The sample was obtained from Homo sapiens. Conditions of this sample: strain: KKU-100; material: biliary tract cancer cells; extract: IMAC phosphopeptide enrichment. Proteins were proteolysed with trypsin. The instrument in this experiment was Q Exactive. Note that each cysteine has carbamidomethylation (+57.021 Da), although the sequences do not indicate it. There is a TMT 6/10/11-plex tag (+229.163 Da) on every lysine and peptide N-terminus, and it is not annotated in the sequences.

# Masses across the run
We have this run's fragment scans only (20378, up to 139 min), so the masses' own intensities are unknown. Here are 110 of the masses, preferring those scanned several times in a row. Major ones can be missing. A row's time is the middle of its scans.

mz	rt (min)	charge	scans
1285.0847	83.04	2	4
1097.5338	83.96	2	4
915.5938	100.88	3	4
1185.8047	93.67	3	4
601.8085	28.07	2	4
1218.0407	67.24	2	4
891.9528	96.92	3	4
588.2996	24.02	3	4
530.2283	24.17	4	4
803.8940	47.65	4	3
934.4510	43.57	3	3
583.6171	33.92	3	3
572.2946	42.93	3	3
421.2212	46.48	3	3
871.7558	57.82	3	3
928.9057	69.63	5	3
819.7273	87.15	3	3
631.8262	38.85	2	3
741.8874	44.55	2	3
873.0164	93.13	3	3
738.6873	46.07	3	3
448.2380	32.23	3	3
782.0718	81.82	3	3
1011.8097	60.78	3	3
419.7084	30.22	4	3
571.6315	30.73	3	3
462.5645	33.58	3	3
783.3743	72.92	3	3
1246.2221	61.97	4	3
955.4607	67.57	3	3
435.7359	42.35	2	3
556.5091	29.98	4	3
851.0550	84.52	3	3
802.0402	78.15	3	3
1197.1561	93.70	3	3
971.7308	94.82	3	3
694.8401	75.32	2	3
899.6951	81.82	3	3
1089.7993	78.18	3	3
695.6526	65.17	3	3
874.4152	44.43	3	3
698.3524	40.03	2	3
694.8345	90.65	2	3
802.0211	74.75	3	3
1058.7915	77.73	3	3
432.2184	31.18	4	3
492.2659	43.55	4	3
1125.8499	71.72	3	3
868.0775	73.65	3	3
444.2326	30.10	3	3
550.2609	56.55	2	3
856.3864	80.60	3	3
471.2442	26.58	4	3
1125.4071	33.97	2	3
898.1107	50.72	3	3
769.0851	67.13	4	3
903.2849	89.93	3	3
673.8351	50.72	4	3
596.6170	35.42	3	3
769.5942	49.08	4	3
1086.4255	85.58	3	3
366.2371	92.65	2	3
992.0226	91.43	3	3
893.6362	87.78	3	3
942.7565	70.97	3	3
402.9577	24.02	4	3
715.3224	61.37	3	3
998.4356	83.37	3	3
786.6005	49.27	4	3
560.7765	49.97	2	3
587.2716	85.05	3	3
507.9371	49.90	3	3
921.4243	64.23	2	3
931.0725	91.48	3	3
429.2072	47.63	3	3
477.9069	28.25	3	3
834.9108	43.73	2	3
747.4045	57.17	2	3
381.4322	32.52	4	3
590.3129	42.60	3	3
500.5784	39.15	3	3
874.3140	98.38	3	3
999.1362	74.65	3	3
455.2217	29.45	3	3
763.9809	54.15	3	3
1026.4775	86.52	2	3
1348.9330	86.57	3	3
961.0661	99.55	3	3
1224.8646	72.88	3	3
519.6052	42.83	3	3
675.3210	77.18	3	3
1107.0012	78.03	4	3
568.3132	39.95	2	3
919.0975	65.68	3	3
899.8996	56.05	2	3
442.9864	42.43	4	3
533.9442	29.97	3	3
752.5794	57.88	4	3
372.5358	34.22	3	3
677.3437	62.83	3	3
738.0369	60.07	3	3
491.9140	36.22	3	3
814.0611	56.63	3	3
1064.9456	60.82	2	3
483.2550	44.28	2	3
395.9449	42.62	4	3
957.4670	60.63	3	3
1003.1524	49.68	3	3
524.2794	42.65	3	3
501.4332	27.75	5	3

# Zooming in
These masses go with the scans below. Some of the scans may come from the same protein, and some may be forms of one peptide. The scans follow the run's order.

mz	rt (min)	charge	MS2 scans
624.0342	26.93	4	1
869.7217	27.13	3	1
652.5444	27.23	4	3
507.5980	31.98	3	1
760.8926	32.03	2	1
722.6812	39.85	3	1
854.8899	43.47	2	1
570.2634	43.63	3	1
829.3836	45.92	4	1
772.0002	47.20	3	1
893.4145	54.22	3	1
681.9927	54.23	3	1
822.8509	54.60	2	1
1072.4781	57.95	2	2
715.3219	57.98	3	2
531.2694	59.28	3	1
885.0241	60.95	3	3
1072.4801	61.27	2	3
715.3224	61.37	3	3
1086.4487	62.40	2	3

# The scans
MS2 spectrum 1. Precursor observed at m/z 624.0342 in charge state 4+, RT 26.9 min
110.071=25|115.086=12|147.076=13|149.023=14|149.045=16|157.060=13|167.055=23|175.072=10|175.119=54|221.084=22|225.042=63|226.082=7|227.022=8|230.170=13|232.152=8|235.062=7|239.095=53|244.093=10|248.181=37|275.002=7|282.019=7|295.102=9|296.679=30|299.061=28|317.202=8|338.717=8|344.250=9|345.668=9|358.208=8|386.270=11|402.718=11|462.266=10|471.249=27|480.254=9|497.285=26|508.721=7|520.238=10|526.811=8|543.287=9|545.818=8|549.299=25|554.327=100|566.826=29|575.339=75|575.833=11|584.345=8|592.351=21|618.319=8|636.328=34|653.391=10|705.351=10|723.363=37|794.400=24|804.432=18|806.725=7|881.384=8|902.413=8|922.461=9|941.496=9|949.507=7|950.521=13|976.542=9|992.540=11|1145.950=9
What each peak is:
mz,ion
175.119,y1 +R
462.266,y4 +SSL
549.299,y5 +S
636.328,y6 +S
723.363,y7 +S
794.400,y8 +A
922.461,y9 +Q
386.270,b1 +R
345.668,b3(2+) +HS(+79.97)
902.413,b5 +PD
520.238,b6(2+) +H
358.208,y3-NH3
618.319,y6-H2O
705.351,y7-H2O
592.351,b3-H3PO4
296.679,b3-H3PO4(2+)
804.432,b5-H3PO4
402.718,b5-H3PO4(2+)
941.496,b6-H3PO4
471.249,b6-H3PO4(2+)
110.071,imm H
230.170,whole tag
Best match: RHS(+79.97)PDHPGM(+15.99)GSSQASSSSSLR (very high)
From: Mediator of RNA polymerase II transcription subunit 19 (MED19, A0JLT2)

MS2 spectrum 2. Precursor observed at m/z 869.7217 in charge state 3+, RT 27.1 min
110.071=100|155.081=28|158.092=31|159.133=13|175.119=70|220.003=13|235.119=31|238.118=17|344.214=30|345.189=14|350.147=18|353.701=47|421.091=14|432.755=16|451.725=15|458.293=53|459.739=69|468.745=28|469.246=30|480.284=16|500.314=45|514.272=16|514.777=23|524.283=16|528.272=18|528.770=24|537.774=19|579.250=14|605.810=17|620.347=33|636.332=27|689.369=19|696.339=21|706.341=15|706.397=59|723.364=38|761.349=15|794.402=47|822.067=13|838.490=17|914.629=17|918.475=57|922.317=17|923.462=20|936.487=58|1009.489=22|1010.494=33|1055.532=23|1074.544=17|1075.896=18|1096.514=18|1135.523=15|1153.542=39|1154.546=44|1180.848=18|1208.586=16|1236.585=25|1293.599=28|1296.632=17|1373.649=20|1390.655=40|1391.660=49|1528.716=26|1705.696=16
Against scan 1, this peptide measures about 114.04 Da heavier. Recurring here: that scan's y1, y6, y7 and y8. Moved by the same mass: scan 1's b1 to 500.314 (b2 here).
What each peak is:
mz,ion
175.119,y1 +R
636.332,y6
723.364,y7 +S
794.402,y8 +A
1009.489,y10 +SQ
1096.514,y11 +S
1153.542,y12 +G
344.214,b1 +N
500.314,b2 +R
158.092,y1-NH3
706.341,y7-NH3
1135.523,y12-H2O
1236.585,y13-CH4SO
1293.599,y14-CH4SO
1390.655,y15-CH4SO
620.347,b3-NH3
706.397,b4-H3PO4
353.701,b4-H3PO4(2+)
918.475,b6-H3PO4
459.739,b6-H3PO4(2+)
1055.532,b7-H3PO4
528.272,b7-H3PO4(2+)
155.081,internal-PG
235.119,internal-HP
350.147,internal-PDH
110.071,imm H
1154.546,y12 iso1
1391.660,y15-CH4SO iso1
Best match: NRHS(+79.97)PDHPGM(+15.99)GSSQASSSSSLR (very high)
From: Mediator of RNA polymerase II transcription subunit 19 (MED19, A0JLT2)

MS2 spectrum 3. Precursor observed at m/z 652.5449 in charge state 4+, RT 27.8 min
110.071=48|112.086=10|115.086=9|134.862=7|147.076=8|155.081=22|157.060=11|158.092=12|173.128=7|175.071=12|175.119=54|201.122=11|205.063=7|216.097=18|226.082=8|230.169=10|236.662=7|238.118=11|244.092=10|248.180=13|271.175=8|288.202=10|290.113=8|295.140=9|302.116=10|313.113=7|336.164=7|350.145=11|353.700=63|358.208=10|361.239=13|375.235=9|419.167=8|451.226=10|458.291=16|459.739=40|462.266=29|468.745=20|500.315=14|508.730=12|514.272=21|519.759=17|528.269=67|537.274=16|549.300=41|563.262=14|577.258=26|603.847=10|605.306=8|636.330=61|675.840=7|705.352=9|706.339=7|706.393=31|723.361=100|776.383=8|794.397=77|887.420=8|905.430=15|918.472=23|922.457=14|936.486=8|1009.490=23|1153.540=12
The same neutral mass as scan 2, at another charge. Shared peaks include that scan's b2, y1, y6, y7, y8, y10 and y12.
What each peak is:
mz,ion
175.119,y1 +R
288.202,y2 +L
375.235,y3 +S
462.266,y4 +S
549.300,y5 +S
636.330,y6 +S
723.361,y7 +S
794.397,y8 +A
922.457,y9 +Q
1009.490,y10 +S
1153.540,y12 +GS
500.315,b2 +NR
508.730,b6(2+)
577.258,b7(2+) +H
158.092,y1-NH3
271.175,y2-NH3
358.208,y3-NH3
705.352,y7-H2O
706.339,y7-NH3
776.383,y8-H2O
905.430,y9-NH3
706.393,b4-H3PO4
353.700,b4-H3PO4(2+)
918.472,b6-H3PO4
459.739,b6-H3PO4(2+)
528.269,b7-H3PO4(2+)
605.306,b9-H3PO4(2+)
147.076,internal-SS-CO
155.081,internal-PG
157.060,internal-SS-H2O
173.128,internal-SL-CO
175.071,internal-SS
201.122,internal-SL
205.063,internal-GM(+15.99)
216.097,internal-SQ
302.116,internal-PGM(+15.99)
350.145,internal-PDH
110.071,imm H
112.086,imm R-NH3
230.169,whole tag
Best match: NRHS(+79.97)PDHPGM(+15.99)GSSQASSSSSLR (very high)
From: Mediator of RNA polymerase II transcription subunit 19 (MED19, A0JLT2)

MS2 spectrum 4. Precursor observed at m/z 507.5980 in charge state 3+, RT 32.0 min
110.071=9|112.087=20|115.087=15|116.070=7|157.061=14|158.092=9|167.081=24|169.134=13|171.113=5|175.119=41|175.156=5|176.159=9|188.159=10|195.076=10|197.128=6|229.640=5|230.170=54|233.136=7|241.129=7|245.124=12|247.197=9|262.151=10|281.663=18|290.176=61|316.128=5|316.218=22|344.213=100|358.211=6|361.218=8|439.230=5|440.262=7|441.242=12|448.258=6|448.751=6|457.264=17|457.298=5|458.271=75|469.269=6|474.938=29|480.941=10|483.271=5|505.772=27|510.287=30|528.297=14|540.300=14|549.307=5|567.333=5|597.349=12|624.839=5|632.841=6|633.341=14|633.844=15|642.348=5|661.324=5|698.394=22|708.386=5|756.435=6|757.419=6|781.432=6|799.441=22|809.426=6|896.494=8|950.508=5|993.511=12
What each peak is:
mz,ion
175.119,y1 +R
262.151,y2 +S
361.218,y3 +V
458.271,y4 +P
229.640,y4(2+)
358.211,y6(2+) +TR
457.264,y8(2+) +PT
344.213,b1 +N
158.092,y1-NH3
245.124,y2-NH3
440.262,y4-H2O
441.242,y4-NH3
597.349,y5-NH3
698.394,y6-NH3
799.441,y7-NH3
896.494,y8-NH3
448.258,y8-H2O(2+)
448.751,y8-NH3(2+)
540.300,y10-H3PO4(2+)
510.287,b3-H3PO4
708.386,b5-H3PO4
483.271,b7-H3PO4(2+)
316.218,a1
474.938,prec-H3PO4(3+)
169.134,internal-PV-CO
197.128,internal-PV
112.087,imm R-NH3
230.170,whole tag
Best match: NPS(+79.97)PTTRPVSR (very high)
From: Cip1-interacting zinc finger protein (CIZ1, Q9ULV3)

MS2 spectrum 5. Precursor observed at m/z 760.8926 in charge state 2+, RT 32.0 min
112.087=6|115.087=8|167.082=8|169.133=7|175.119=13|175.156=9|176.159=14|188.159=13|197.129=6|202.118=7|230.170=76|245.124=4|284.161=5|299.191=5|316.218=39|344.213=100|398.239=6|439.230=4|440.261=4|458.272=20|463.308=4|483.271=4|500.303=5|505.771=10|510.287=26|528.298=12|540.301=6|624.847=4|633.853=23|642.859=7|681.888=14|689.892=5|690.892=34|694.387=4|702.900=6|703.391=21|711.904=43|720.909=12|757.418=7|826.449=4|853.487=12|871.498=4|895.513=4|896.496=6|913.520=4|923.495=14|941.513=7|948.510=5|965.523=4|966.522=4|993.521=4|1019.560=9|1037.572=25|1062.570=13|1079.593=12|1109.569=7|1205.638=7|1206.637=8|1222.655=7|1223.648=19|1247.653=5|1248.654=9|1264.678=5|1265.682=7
Same neutral mass as scan 4, in a different charge state and at about the same time. Shared peaks include that scan's b1, y1 and y4.
What each peak is:
mz,ion
175.119,y1 +R
458.272,y4 +PVS
913.520,y8
344.213,b1 +N
245.124,y2-NH3
440.261,y4-H2O
895.513,y8-H2O
896.496,y8-NH3
1079.593,y10-H3PO4
540.301,y10-H3PO4(2+)
510.287,b3-H3PO4
965.523,b7-H3PO4
483.271,b7-H3PO4(2+)
1062.570,b8-H3PO4
624.847,b10-H3PO4(2+)
316.218,a1
711.904,prec-H3PO4(2+)
284.161,internal-PVS
112.087,imm R-NH3
230.170,whole tag
966.522,b7-H3PO4 iso1
Best match: NPS(+79.97)PTTRPVSR (high)
From: Cip1-interacting zinc finger protein (CIZ1, Q9ULV3)

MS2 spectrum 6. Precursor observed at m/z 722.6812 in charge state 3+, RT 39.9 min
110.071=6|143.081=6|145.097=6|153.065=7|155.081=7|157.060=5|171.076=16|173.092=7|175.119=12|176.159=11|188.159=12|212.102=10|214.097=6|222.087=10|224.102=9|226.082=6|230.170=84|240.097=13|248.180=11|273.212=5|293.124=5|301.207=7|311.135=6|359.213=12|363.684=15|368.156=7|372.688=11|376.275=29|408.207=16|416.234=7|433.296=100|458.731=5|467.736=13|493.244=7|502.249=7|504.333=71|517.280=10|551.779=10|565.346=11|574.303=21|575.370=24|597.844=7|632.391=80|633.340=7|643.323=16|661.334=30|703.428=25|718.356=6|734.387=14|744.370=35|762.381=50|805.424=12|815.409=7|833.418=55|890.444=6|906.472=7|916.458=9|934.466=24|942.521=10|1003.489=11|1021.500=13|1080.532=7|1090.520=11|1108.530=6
What each peak is:
mz,ion
376.275,y1 +K
433.296,y2 +G
504.333,y3 +A
575.370,y4 +A
632.391,y5 +G
703.428,y6 +A
359.213,b1 +E
416.234,b2 +G
517.280,b3 +T
574.303,b4 +G
661.334,b5 +S
762.381,b6 +T
833.418,b7 +A
934.466,b8 +T
1021.500,b9 +S
1108.530,b10 +S
643.323,b5-H2O
744.370,b6-H2O
815.409,b7-H2O
916.458,b8-H2O
1003.489,b9-H2O
1090.520,b10-H2O
633.340,a5
734.387,a6
805.424,a7
906.472,a8
1080.532,a10
143.081,internal-AA
145.097,internal-TA-CO
155.081,internal-TA-H2O
173.092,internal-TA
230.170,whole tag
Best match: EGTGSTATSSSS(+79.97)TAGAAGK (low); alternatively EGTGSTATSSS(+79.97)STAGAAGK (very low); alternatively EGTGSTATSSSST(+79.97)AGAAGK (very low)
Positional isomers that this scan does not fully resolve.
From: Eukaryotic translation initiation factor 3 subunit H (EIF3H, O15372)

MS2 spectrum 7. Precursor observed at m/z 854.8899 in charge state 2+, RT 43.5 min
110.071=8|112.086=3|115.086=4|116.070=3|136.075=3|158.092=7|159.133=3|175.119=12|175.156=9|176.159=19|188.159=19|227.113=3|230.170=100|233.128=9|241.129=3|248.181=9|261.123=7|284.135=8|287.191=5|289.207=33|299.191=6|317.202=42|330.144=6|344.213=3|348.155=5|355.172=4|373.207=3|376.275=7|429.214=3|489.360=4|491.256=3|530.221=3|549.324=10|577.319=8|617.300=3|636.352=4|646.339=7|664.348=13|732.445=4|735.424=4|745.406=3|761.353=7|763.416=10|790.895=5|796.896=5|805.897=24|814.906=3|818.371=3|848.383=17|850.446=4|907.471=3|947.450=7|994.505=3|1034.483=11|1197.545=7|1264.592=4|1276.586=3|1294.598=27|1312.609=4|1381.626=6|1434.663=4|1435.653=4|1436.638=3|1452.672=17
What each peak is:
mz,ion
175.119,y1 +R
491.256,y5
317.202,b1 +S
577.319,b3 +PY
664.348,b4 +S
763.416,b5 +V
850.446,b6 +S
907.471,b7 +G
994.505,b8 +S
158.092,y1-NH3
617.300,y7-H3PO4
761.353,y9-H3PO4
848.383,y10-H3PO4
947.450,y11-H3PO4
1034.483,y12-H3PO4
1197.545,y13-H3PO4
1294.598,y14-H3PO4
646.339,b4-H2O
745.406,b5-H2O
289.207,a1
549.324,a3
636.352,a4
735.424,a5
805.897,prec-H3PO4(2+)
233.128,internal-PY-CO
261.123,internal-PY
330.144,internal-PYS-H2O
348.155,internal-PYS
112.086,imm R-NH3
136.075,imm Y
230.170,whole tag
Best match: SPYSVSGSGS(+79.97)TAGSR (high); alternatively SPYSVSGSGSTAGS(+79.97)R (very low)
Positional isomers that this scan does not fully resolve.
From: Plectin (PLEC, Q15149)

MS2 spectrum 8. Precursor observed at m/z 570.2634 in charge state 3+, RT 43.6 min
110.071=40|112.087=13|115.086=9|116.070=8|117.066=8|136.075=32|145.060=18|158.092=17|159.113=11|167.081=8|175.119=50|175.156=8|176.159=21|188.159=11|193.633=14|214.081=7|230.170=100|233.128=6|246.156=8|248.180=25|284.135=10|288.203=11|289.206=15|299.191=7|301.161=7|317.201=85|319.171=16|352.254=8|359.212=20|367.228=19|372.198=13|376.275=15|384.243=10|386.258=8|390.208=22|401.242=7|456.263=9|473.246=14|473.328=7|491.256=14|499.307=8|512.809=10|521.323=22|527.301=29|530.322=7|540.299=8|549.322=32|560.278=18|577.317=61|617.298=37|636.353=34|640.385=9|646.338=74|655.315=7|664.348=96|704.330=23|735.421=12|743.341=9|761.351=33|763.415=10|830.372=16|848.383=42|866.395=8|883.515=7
Same neutral mass as scan 7, at another charge and at about the same time. Recurring here: scan 7's b1, b3, b4, b5, y1 and y5.
What each peak is:
mz,ion
175.119,y1 +R
319.171,y3 +GS
390.208,y4 +A
491.256,y5 +T
317.201,b1 +S
577.317,b3 +PY
664.348,b4 +S
763.415,b5 +V
158.092,y1-NH3
301.161,y3-H2O
372.198,y4-H2O
473.246,y5-H2O
560.278,y6-H3PO4
617.298,y7-H3PO4
704.330,y8-H3PO4
761.351,y9-H3PO4
848.383,y10-H3PO4
646.338,b4-H2O
289.206,a1
386.258,a2
549.322,a3
636.353,a4
735.421,a5
117.066,internal-SG-CO
145.060,internal-SG
112.087,imm R-NH3
136.075,imm Y
230.170,whole tag
Best match: SPYSVSGSGS(+79.97)TAGSR (moderate); alternatively SPYSVSGSGST(+79.97)AGSR (very low); alternatively SPYSVSGSGSTAGS(+79.97)R (very low)
Positional isomers that this scan does not fully resolve.
From: Plectin (PLEC, Q15149)

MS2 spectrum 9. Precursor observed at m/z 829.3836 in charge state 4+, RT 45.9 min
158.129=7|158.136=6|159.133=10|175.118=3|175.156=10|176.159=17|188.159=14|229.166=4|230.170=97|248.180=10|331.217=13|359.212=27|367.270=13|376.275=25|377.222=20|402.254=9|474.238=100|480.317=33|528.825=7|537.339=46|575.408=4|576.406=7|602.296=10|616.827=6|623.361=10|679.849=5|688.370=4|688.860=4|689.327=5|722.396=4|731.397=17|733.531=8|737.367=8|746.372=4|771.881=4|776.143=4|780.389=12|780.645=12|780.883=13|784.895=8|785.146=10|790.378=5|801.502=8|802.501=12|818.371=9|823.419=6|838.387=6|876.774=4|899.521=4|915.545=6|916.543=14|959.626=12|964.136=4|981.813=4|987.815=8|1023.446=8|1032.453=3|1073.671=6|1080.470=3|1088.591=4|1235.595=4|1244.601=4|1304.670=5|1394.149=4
What each peak is:
mz,ion
376.275,y1 +K
733.531,y2 +K
367.270,y2(2+)
959.626,y4 +PE
480.317,y4(2+)
1073.671,y5 +N
537.339,y5(2+)
623.361,y7(2+) +GD
731.397,y9(2+) +SE
359.212,b1 +E
474.238,b2 +N(+0.98)
602.296,b3 +Q
528.825,y5-NH3(2+)
722.396,y9-H2O(2+)
823.419,y11-H3PO4(2+)
679.849,b9-H3PO4(2+)
737.367,b10-H3PO4(2+)
331.217,a1
230.170,whole tag
Best match: EN(+0.98)QS(+79.97)EGKGSDS(+79.97)DSEGDNPEKK (high)
From: Vacuolar protein sorting-associated protein 4A (VPS4A, Q9UN37)

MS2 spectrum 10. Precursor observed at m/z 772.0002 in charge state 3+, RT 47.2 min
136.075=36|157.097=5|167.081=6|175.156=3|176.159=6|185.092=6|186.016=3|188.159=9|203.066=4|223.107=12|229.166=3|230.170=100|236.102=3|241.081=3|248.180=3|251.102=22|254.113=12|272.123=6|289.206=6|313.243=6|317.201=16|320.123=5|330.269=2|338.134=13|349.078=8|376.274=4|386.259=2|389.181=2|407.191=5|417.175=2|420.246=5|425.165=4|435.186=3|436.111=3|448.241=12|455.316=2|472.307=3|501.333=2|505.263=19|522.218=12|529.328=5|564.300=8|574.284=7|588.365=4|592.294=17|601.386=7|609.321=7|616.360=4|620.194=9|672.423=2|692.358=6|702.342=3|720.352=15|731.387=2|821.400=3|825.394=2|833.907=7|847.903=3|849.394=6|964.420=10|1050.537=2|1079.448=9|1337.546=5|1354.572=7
What each peak is:
mz,ion
186.016,y1 +S(+79.97)
349.078,y2 +Y
436.111,y3 +S
620.194,y5 +PS
317.201,b1 +S
448.241,b2 +M
505.263,b3 +G
592.294,b4 +S
720.352,b5 +Q
849.394,b6 +E
964.420,b7 +D
1079.448,b8 +D
1337.546,b11 +SGN
847.903,b12(2+) +K
251.102,y2-H3PO4
338.134,y3-H3PO4
425.165,y4-H3PO4
522.218,y5-H3PO4
1050.537,y8-H3PO4
574.284,b4-H2O
702.342,b5-H2O
289.206,a1
420.246,a2
564.300,a4
692.358,a5
821.400,a6
157.097,internal-PS-CO
167.081,internal-PS-H2O
185.092,internal-PS
203.066,internal-DS
254.113,internal-PSS-H2O
272.123,internal-PSS
435.186,internal-PSSY
455.316,internal-KP
472.307,internal-NK
529.328,internal-GNK
616.360,internal-SGNK
136.075,imm Y
230.170,whole tag
Best match: SMGSQEDDSGNKPSSYS(+79.97) (very high)
From: COP9 signalosome complex subunit 3 (COPS3, Q9UNS2)

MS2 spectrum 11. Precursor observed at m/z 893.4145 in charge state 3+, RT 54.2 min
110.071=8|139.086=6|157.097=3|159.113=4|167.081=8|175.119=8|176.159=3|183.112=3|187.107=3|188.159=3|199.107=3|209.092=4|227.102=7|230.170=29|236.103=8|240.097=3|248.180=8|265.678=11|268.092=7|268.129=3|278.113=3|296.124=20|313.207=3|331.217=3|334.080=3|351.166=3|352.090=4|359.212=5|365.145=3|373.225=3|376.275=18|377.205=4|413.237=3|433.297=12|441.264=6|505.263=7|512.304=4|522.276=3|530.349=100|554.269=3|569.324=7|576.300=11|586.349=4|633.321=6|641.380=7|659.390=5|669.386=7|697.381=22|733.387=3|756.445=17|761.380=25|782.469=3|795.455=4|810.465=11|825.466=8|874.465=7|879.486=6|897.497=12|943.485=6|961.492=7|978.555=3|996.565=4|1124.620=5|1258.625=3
What each peak is:
mz,ion
376.275,y1 +K
433.297,y2 +G
530.349,y3 +P
265.678,y3(2+)
659.390,y4 +E
756.445,y5 +P
554.269,y8(2+) +PSS(+79.97)
377.205,b1 +M(+15.99)
505.263,b2 +Q
576.300,b3 +A
633.321,b4 +G
761.380,b5 +Q
874.465,b6 +I
961.492,b7 +S
641.380,y4-H2O
825.466,y6-H3PO4
413.237,y6-H3PO4(2+)
441.264,b2-CH4SO
512.304,b3-CH4SO
569.324,b4-CH4SO
697.381,b5-CH4SO
810.465,b6-CH4SO
897.497,b7-CH4SO
943.485,b7-H2O
996.565,b8-CH4SO
1124.620,b9-CH4SO
1258.625,b10-NH3
733.387,a5
159.113,internal-SV-CO
187.107,internal-SV
199.107,internal-EP-CO
209.092,internal-EP-H2O
227.102,internal-EP
334.080,internal-PSS(+79.97)-H2O
352.090,internal-PSS(+79.97)
230.170,whole tag
Best match: M(+15.99)QAGQISVQSS(+79.97)EPSS(+79.97)PEPGK (low); alternatively M(+15.99)QAGQISVQS(+79.97)SEPSS(+79.97)PEPGK (very low); alternatively M(+15.99)QAGQISVQSSEPS(+79.97)S(+79.97)PEPGK (very low)
Positional isomers that this scan does not fully resolve.
From: Zinc finger E-box-binding homeobox 1 (ZEB1, P37275)

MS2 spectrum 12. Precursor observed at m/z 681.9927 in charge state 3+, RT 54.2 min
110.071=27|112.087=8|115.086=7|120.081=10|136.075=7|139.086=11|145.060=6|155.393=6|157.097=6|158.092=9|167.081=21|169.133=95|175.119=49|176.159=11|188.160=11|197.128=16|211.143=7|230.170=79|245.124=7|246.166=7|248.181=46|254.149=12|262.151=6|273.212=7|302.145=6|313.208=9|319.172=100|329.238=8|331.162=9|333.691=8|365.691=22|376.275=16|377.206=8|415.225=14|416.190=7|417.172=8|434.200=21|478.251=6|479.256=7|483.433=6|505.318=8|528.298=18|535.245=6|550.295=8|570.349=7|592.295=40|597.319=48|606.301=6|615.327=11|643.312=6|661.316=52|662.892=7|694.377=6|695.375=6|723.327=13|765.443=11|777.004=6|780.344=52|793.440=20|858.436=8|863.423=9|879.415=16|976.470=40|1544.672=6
What each peak is:
mz,ion
175.119,y1 +R
262.151,y2 +S
319.172,y3 +G
434.200,y4 +N(+0.98)
535.245,y5 +T
723.327,y7 +ST
780.344,y8 +G
879.415,y9 +V
976.470,y10 +P
377.206,b1 +M(+15.99)
478.251,b2 +T
592.295,b3 +N
158.092,y1-NH3
245.124,y2-NH3
302.145,y3-NH3
416.190,y4-H2O
417.172,y4-NH3
528.298,b3-CH4SO
661.316,b4-H3PO4
254.149,internal-PVG
112.087,imm R-NH3
230.170,whole tag
Best match: M(+15.99)TNS(+79.97)PVLPVGSTTN(+0.98)GSR (low)
From: Zinc finger E-box-binding homeobox 1 (ZEB1, P37275), if the peptide is right

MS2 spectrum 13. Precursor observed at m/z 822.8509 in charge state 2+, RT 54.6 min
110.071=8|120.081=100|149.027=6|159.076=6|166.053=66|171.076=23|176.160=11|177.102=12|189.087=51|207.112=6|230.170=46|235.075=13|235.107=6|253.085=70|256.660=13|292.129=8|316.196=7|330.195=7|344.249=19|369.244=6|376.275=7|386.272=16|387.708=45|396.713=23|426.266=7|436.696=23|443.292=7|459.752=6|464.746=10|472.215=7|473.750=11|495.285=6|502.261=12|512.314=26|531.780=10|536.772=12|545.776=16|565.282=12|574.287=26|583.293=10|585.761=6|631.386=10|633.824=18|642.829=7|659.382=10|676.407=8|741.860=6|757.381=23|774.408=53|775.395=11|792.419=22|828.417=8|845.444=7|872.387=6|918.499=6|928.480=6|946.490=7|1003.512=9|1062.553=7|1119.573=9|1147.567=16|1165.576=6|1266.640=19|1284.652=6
What each peak is:
mz,ion
166.053,y1 +M(+15.99)
253.085,y2 +S
386.272,b1 +R
443.292,b2 +G
872.387,b5 +S(+79.97)FD
472.215,b6(2+) +A
189.087,y2-CH4SO
235.075,y2-H2O
426.266,b2-NH3
512.314,b3-H3PO4
659.382,b4-H3PO4
774.408,b5-H3PO4
845.444,b6-H3PO4
946.490,b7-H3PO4
473.750,b7-H3PO4(2+)
1003.512,b8-H3PO4
502.261,b8-H3PO4(2+)
545.776,b9-H3PO4(2+)
585.761,b9-H2O(2+)
1147.567,b10-H3PO4
574.287,b10-H3PO4(2+)
159.076,internal-TG
207.112,internal-FS-CO
235.107,internal-FS
292.129,internal-SGF
120.081,imm F
230.170,whole tag
Best match: RGS(+79.97)FDATGSGFSM(+15.99) (very high)
From: Plectin (PLEC, Q15149)

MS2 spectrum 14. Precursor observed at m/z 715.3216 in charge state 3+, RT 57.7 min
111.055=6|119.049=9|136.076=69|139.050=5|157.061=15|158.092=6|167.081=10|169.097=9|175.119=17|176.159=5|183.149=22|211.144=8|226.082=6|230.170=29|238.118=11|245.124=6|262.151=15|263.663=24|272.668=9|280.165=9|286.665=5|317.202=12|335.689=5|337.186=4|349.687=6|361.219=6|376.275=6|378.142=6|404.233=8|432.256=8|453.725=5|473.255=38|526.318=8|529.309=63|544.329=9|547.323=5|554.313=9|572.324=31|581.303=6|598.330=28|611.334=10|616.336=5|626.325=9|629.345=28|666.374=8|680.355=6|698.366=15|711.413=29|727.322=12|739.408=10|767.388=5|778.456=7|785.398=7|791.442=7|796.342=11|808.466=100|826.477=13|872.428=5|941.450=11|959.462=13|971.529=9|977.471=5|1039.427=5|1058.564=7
What each peak is:
mz,ion
175.119,y1 +R
262.151,y2 +S
361.219,y3 +V
432.256,y4 +A
529.309,y5 +P
453.725,y8(2+) +PIS(+79.97)
317.202,b1 +S
404.233,b2 +S
727.322,b5 +S(+79.97)VG
158.092,y1-NH3
245.124,y2-NH3
598.330,y6-H3PO4
711.413,y7-H3PO4
808.466,y8-H3PO4
971.529,y9-H3PO4
1058.564,y10-H3PO4
473.255,b3-H3PO4
572.324,b4-H3PO4
629.345,b5-H3PO4
796.342,b6-H2O
977.471,b9-H3PO4
169.097,internal-PA
183.149,internal-PI-CO
211.144,internal-PI
378.142,internal-PIS(+79.97)
136.076,imm Y
230.170,whole tag
Best match: SSS(+79.97)VGSSSSYPIS(+79.97)PAVSR (high)
From: Plectin (PLEC, Q15149)

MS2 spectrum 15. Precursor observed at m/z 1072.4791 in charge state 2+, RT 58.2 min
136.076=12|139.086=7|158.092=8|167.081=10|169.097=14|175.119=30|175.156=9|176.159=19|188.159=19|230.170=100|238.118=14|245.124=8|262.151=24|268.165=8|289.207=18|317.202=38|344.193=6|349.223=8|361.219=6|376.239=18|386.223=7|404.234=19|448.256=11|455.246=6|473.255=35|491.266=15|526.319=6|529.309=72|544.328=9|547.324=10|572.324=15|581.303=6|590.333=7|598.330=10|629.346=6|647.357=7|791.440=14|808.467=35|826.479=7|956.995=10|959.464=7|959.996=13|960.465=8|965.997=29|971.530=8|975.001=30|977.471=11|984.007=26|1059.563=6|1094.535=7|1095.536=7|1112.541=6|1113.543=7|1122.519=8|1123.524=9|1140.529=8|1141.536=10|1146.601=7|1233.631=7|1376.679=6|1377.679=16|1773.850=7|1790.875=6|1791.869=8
The same neutral mass as scan 14, at another charge. A modification may sit on another residue here, which would move the fragments between the two sites. Shared peaks include scan 14's b1, b2, y1, y2, y3 and y5.
What each peak is:
mz,ion
175.119,y1 +R
262.151,y2 +S
361.219,y3 +V
529.309,y5 +PA
317.202,b1 +S
404.234,b2 +S
491.266,b3 +S
590.333,b4 +V
647.357,b5 +G
158.092,y1-NH3
245.124,y2-NH3
344.193,y3-NH3
598.330,y6-H3PO4
808.467,y8-H3PO4
971.530,y9-H3PO4
386.223,b2-H2O
473.255,b3-H2O
572.324,b4-H2O
629.346,b5-H2O
977.471,b9-H3PO4
1140.529,b10-H3PO4
289.207,a1
376.239,a2
169.097,internal-PA
268.165,internal-PAV
136.076,imm Y
230.170,whole tag
1141.536,b10-H3PO4 iso1
Best match: SSSVGS(+79.97)SSSYPIS(+79.97)PAVSR (low); alternatively SSSVGSS(+79.97)SSYPIS(+79.97)PAVSR (very low); alternatively SSSVGSSSS(+79.97)YPIS(+79.97)PAVSR (very low); alternatively SSSVGSSS(+79.97)SYPIS(+79.97)PAVSR (very low)
Positional isomers that this scan does not fully resolve.
From: Plectin (PLEC, Q15149)

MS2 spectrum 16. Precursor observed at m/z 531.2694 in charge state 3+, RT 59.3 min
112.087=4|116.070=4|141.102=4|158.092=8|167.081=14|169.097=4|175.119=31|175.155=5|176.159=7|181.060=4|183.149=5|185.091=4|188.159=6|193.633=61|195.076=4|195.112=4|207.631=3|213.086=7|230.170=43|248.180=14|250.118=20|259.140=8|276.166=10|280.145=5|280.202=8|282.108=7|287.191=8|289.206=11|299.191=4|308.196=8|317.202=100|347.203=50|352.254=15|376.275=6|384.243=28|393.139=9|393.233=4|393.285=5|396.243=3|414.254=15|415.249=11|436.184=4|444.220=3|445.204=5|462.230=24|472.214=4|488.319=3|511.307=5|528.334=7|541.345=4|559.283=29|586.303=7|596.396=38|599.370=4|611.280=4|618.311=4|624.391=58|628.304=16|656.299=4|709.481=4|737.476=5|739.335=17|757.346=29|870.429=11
What each peak is:
mz,ion
175.119,y1 +R
276.166,y2 +T
347.203,y3 +A
462.230,y4 +D
559.283,y5 +P
280.145,y5(2+)
317.202,b1 +S
414.254,b2 +P
511.307,b3 +P
624.391,b4 +L
737.476,b5 +L
158.092,y1-NH3
259.140,y2-NH3
444.220,y4-H2O
445.204,y4-NH3
628.304,y6-H3PO4
757.346,y7-H3PO4
870.429,y8-H3PO4
396.243,b2-H2O
289.206,a1
596.396,a4
709.481,a5
185.091,internal-PD-CO
195.112,internal-PP
213.086,internal-PD
308.196,internal-PPL
112.087,imm R-NH3
230.170,whole tag
Best match: SPPLLES(+79.97)PDATR (very high)
From: Sorting nexin-17 (SNX17, Q15036)

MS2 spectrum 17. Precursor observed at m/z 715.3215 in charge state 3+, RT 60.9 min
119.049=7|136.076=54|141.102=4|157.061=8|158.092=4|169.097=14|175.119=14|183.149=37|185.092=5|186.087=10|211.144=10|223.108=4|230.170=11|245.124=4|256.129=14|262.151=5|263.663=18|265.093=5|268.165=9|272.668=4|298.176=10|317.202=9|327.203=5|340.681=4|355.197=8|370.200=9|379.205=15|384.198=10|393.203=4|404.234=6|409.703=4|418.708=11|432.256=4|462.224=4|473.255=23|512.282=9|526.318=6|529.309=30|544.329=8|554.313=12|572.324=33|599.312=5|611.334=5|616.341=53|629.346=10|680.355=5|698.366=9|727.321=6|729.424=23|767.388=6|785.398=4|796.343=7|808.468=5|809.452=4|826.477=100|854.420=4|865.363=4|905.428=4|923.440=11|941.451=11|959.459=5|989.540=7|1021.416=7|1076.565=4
Same precursor as scan 14, but 3 min later. A modification may sit on another residue here, which would move the fragments between the two sites. The peaks in common include scan 14's b1, b2, b5, y1, y2, y4 and y5.
What each peak is:
mz,ion
175.119,y1 +R
262.151,y2 +S
432.256,y4 +AV
529.309,y5 +P
616.341,y6 +S
729.424,y7 +I
826.477,y8 +P
989.540,y9 +Y
1076.565,y10 +S
317.202,b1 +S
404.234,b2 +S
727.321,b5 +S(+79.97)VG
158.092,y1-NH3
245.124,y2-NH3
512.282,y5-NH3
599.312,y6-NH3
808.468,y8-H2O
809.452,y8-NH3
473.255,b3-H3PO4
572.324,b4-H3PO4
629.346,b5-H3PO4
796.343,b6-H3PO4
141.102,internal-PA-CO
169.097,internal-PA
183.149,internal-PI-CO
185.092,internal-SP
211.144,internal-PI
256.129,internal-SPA
268.165,internal-PAV
298.176,internal-PIS
355.197,internal-SPAV
136.076,imm Y
230.170,whole tag
Best match: SSS(+79.97)VGS(+79.97)SSSYPISPAVSR (low); alternatively SSS(+79.97)VGSSS(+79.97)SYPISPAVSR (very low); alternatively SSS(+79.97)VGSS(+79.97)SSYPISPAVSR (very low)
Positional isomers that this scan does not fully resolve.
From: Plectin (PLEC, Q15149)

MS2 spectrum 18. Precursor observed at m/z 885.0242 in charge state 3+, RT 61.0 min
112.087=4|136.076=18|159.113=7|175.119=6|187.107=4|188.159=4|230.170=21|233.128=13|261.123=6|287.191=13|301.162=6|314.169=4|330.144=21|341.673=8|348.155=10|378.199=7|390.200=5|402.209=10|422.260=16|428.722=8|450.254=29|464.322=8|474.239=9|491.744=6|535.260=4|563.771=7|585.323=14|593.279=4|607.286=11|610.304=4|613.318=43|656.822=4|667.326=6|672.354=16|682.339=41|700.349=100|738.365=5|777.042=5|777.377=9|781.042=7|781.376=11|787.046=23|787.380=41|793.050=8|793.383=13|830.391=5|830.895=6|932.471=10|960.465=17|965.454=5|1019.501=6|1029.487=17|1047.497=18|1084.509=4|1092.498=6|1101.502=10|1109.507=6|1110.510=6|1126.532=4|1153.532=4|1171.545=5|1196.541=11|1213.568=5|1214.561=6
What each peak is:
mz,ion
175.119,y1 +R
287.191,b1 +G
450.254,b2 +Y
613.318,b3 +Y
700.349,b4 +S
960.465,b6 +PY
1047.497,b7 +S
301.162,y3-H3PO4
402.209,y4-H3PO4
682.339,b4-H2O
1029.487,b7-H2O
422.260,a2
585.323,a3
672.354,a4
932.471,a6
1019.501,a7
159.113,internal-SV-CO
187.107,internal-SV
233.128,internal-PY-CO
261.123,internal-PY
330.144,internal-YSP-H2O
348.155,internal-YSP
112.087,imm R-NH3
136.076,imm Y
230.170,whole tag
Best match: GYYSPYSVSGS(+79.97)GS(+79.97)TAGSRTGS(+79.97)R (very low); alternatively GYYSPYSVSGSGS(+79.97)T(+79.97)AGSRTGS(+79.97)R (very low); alternatively GYYSPYSVSGS(+79.97)GST(+79.97)AGSRTGS(+79.97)R (very low); alternatively GYYSPYSVSGS(+79.97)GS(+79.97)TAGSRT(+79.97)GSR (very low)
Positional isomers that this scan does not fully resolve.
From: Plectin (PLEC, Q15149), if the peptide is right

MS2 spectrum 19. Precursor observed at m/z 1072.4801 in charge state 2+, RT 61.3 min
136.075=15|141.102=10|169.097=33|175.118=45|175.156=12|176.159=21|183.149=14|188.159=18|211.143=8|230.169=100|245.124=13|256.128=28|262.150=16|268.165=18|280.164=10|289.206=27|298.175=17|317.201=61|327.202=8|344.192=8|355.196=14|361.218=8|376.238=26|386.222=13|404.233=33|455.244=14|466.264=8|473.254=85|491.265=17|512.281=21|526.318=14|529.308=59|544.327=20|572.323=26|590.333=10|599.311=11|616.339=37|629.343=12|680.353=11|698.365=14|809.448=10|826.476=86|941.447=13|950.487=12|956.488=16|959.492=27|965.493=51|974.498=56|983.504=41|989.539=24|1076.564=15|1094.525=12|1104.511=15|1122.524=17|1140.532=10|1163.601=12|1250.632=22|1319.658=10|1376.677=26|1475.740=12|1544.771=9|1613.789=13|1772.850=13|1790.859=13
Same neutral mass as scan 14, at another charge, but 4 min later. A modification may sit on another residue here, which would move the fragments between the two sites. Recurring here: that scan's b1, b2, y1, y2, y3 and y5.
What each peak is:
mz,ion
175.118,y1 +R
262.150,y2 +S
361.218,y3 +V
529.308,y5 +PA
616.339,y6 +S
826.476,y8 +PI
989.539,y9 +Y
1076.564,y10 +S
1163.601,y11 +S
1250.632,y12 +S
317.201,b1 +S
404.233,b2 +S
245.124,y2-NH3
344.192,y3-NH3
512.281,y5-NH3
599.311,y6-NH3
809.448,y8-NH3
1319.658,y13-H3PO4
1376.677,y14-H3PO4
1475.740,y15-H3PO4
386.222,b2-H2O
473.254,b3-H3PO4
572.323,b4-H3PO4
629.343,b5-H3PO4
289.206,a1
376.238,a2
141.102,internal-PA-CO
169.097,internal-PA
183.149,internal-PI-CO
211.143,internal-PI
256.128,internal-SPA
268.165,internal-PAV
280.164,internal-PIS-H2O
298.175,internal-PIS
355.196,internal-SPAV
466.264,internal-PISPA
136.075,imm Y
230.169,whole tag
Best match: SSS(+79.97)VGS(+79.97)SSSYPISPAVSR (high)
From: Plectin (PLEC, Q15149)

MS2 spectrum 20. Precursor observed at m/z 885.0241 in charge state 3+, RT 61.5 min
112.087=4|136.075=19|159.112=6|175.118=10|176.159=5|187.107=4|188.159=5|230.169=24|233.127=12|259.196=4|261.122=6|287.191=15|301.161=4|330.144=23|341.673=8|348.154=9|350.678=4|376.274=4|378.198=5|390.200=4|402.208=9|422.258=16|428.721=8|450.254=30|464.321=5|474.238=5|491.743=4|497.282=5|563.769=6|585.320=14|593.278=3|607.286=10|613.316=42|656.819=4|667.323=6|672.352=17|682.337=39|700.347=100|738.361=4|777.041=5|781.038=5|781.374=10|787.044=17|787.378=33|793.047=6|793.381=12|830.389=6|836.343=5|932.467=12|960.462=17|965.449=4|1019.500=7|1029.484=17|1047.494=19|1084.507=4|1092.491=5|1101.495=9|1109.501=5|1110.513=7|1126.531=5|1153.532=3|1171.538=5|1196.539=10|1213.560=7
What each peak is:
mz,ion
175.118,y1 +R
287.191,b1 +G
450.254,b2 +Y
613.316,b3 +Y
700.347,b4 +S
960.462,b6 +PY
1047.494,b7 +S
301.161,y3-H3PO4
402.208,y4-H3PO4
682.337,b4-H2O
1029.484,b7-H2O
259.196,a1
422.258,a2
585.320,a3
672.352,a4
932.467,a6
1019.500,a7
159.112,internal-SV-CO
187.107,internal-SV
233.127,internal-PY-CO
261.122,internal-PY
330.144,internal-YSP-H2O
348.154,internal-YSP
112.087,imm R-NH3
136.075,imm Y
230.169,whole tag
Best match: GYYSPYSVSGS(+79.97)GS(+79.97)TAGSRTGS(+79.97)R (very low); alternatively GYYSPYSVSGSGS(+79.97)T(+79.97)AGSRTGS(+79.97)R (very low); alternatively GYYSPYSVSGS(+79.97)GST(+79.97)AGSRTGS(+79.97)R (very low); alternatively GYYSPYSVSGS(+79.97)GS(+79.97)TAGSRT(+79.97)GSR (very low)
Positional isomers that this scan does not fully resolve.
From: Plectin (PLEC, Q15149), if the peptide is right

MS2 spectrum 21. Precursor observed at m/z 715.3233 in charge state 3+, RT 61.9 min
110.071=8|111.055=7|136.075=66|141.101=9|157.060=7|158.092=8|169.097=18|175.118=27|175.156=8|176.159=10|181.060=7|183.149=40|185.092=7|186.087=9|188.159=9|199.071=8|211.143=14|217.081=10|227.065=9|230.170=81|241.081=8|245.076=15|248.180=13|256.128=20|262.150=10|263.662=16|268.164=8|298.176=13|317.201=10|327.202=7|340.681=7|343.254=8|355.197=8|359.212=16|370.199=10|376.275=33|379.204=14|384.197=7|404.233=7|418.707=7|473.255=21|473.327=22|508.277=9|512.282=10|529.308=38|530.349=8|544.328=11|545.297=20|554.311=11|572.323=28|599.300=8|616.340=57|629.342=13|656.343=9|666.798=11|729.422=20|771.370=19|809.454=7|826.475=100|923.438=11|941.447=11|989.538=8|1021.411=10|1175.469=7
What each peak is:
mz,ion
175.118,y1 +R
262.150,y2 +S
529.308,y5 +PAV
616.340,y6 +S
729.422,y7 +I
826.475,y8 +P
989.538,y9 +Y
317.201,b1 +S
404.233,b2 +S
158.092,y1-NH3
512.282,y5-NH3
809.454,y8-NH3
473.255,b3-H3PO4
572.323,b4-H3PO4
629.342,b5-H3PO4
141.101,internal-PA-CO
169.097,internal-PA
183.149,internal-PI-CO
185.092,internal-SP
211.143,internal-PI
256.128,internal-SPA
268.164,internal-PAV
298.176,internal-PIS
355.197,internal-SPAV
136.075,imm Y
230.170,whole tag
Best match: SSS(+79.97)VGS(+79.97)SSSYPISPAVSR (very low); alternatively SSS(+79.97)VGSS(+79.97)SSYPISPAVSR (very low); alternatively SSS(+79.97)VGSSS(+79.97)SYPISPAVSR (very low); alternatively SSS(+79.97)VGSSSS(+79.97)YPISPAVSR (very low)
Positional isomers that this scan does not fully resolve.
From: Plectin (PLEC, Q15149)

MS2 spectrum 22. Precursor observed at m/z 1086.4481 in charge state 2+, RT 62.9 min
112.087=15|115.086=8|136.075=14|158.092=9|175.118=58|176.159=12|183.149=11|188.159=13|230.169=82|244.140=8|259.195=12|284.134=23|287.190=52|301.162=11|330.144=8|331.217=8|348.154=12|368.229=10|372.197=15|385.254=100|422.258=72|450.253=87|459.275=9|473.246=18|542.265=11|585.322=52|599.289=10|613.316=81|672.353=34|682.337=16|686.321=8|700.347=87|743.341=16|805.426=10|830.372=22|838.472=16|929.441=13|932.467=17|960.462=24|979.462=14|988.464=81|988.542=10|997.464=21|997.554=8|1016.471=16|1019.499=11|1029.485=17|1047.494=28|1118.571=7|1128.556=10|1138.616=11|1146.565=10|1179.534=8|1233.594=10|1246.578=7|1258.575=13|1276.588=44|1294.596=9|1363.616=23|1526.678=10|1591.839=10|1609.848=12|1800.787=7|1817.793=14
What each peak is:
mz,ion
175.118,y1 +R
287.190,b1 +G
450.253,b2 +Y
613.316,b3 +Y
700.347,b4 +S
960.462,b6 +PY
1047.494,b7 +S
1146.565,b8 +V
1233.594,b9 +S
158.092,y1-NH3
244.140,y2-H3PO4
301.162,y3-H3PO4
372.197,y4-H3PO4
473.246,y5-H3PO4
682.337,b4-H2O
1029.485,b7-H2O
1128.556,b8-H2O
259.195,a1
422.258,a2
585.322,a3
672.353,a4
932.467,a6
1019.499,a7
1118.571,a8
330.144,internal-YSP-H2O
348.154,internal-YSP
112.087,imm R-NH3
136.075,imm Y
230.169,whole tag
Best match: GYYSPYSVSGS(+79.97)GSTAGS(+79.97)R (low); alternatively GYYSPYSVSGSGS(+79.97)TAGS(+79.97)R (low)
Positional isomers that this scan does not fully resolve.
From: Plectin (PLEC, Q15149)

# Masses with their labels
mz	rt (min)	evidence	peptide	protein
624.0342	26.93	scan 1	RHS(+79.97)PDHPGM(+15.99)GSSQASSSSSLR	MED19
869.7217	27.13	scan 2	NRHS(+79.97)PDHPGM(+15.99)GSSQASSSSSLR	MED19
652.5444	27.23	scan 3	NRHS(+79.97)PDHPGM(+15.99)GSSQASSSSSLR	MED19
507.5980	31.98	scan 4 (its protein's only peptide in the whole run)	NPS(+79.97)PTTRPVSR	CIZ1 (rests on one peptide)
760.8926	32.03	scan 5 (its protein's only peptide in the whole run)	NPS(+79.97)PTTRPVSR	CIZ1 (rests on one peptide)
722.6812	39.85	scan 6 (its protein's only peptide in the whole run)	EGTGSTATSSSS(+79.97)TAGAAGK (site uncertain)	EIF3H (rests on one peptide)
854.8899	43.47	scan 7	SPYSVSGSGS(+79.97)TAGSR (site uncertain)	PLEC
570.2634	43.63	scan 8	SPYSVSGSGS(+79.97)TAGSR (site uncertain)	PLEC
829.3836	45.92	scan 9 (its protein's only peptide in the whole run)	EN(+0.98)QS(+79.97)EGKGSDS(+79.97)DSEGDNPEKK	VPS4A (rests on one peptide)
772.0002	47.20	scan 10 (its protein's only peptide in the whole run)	SMGSQEDDSGNKPSSYS(+79.97)	COPS3 (rests on one peptide)
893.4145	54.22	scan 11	M(+15.99)QAGQISVQSS(+79.97)EPSS(+79.97)PEPGK (site uncertain)	ZEB1
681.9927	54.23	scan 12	M(+15.99)TNS(+79.97)PVLPVGSTTN(+0.98)GSR (uncertain)	ZEB1, if the peptide is right
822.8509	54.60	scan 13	RGS(+79.97)FDATGSGFSM(+15.99)	PLEC
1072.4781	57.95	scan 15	SSSVGS(+79.97)SSSYPIS(+79.97)PAVSR (site uncertain)	PLEC
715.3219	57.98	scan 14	SSS(+79.97)VGSSSSYPIS(+79.97)PAVSR	PLEC
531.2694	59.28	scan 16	SPPLLES(+79.97)PDATR	SNX17
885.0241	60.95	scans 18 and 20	GYYSPYSVSGS(+79.97)GS(+79.97)TAGSRTGS(+79.97)R (only a guess)	PLEC, if the peptide is right
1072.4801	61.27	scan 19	SSS(+79.97)VGS(+79.97)SSSYPISPAVSR	PLEC
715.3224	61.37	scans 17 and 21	SSS(+79.97)VGS(+79.97)SSSYPISPAVSR (site uncertain)	PLEC
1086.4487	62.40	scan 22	GYYSPYSVSGS(+79.97)GSTAGS(+79.97)R (site uncertain)	PLEC

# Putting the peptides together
- Scans 1, 2 and 3: 2 peptides of Mediator of RNA polymerase II transcription subunit 19 (MED19, A0JLT2). These scans cover residues 223-244 of its 244 residues.
- Scans 7, 8, 13, 14, 15, 17, 19, 21 and 22: 4 peptides of Plectin (PLEC, Q15149). These scans cover residues 4384-4401, 4610-4627 and 4640-4652 of its 4684 residues. Scans 18 and 20 may belong here too.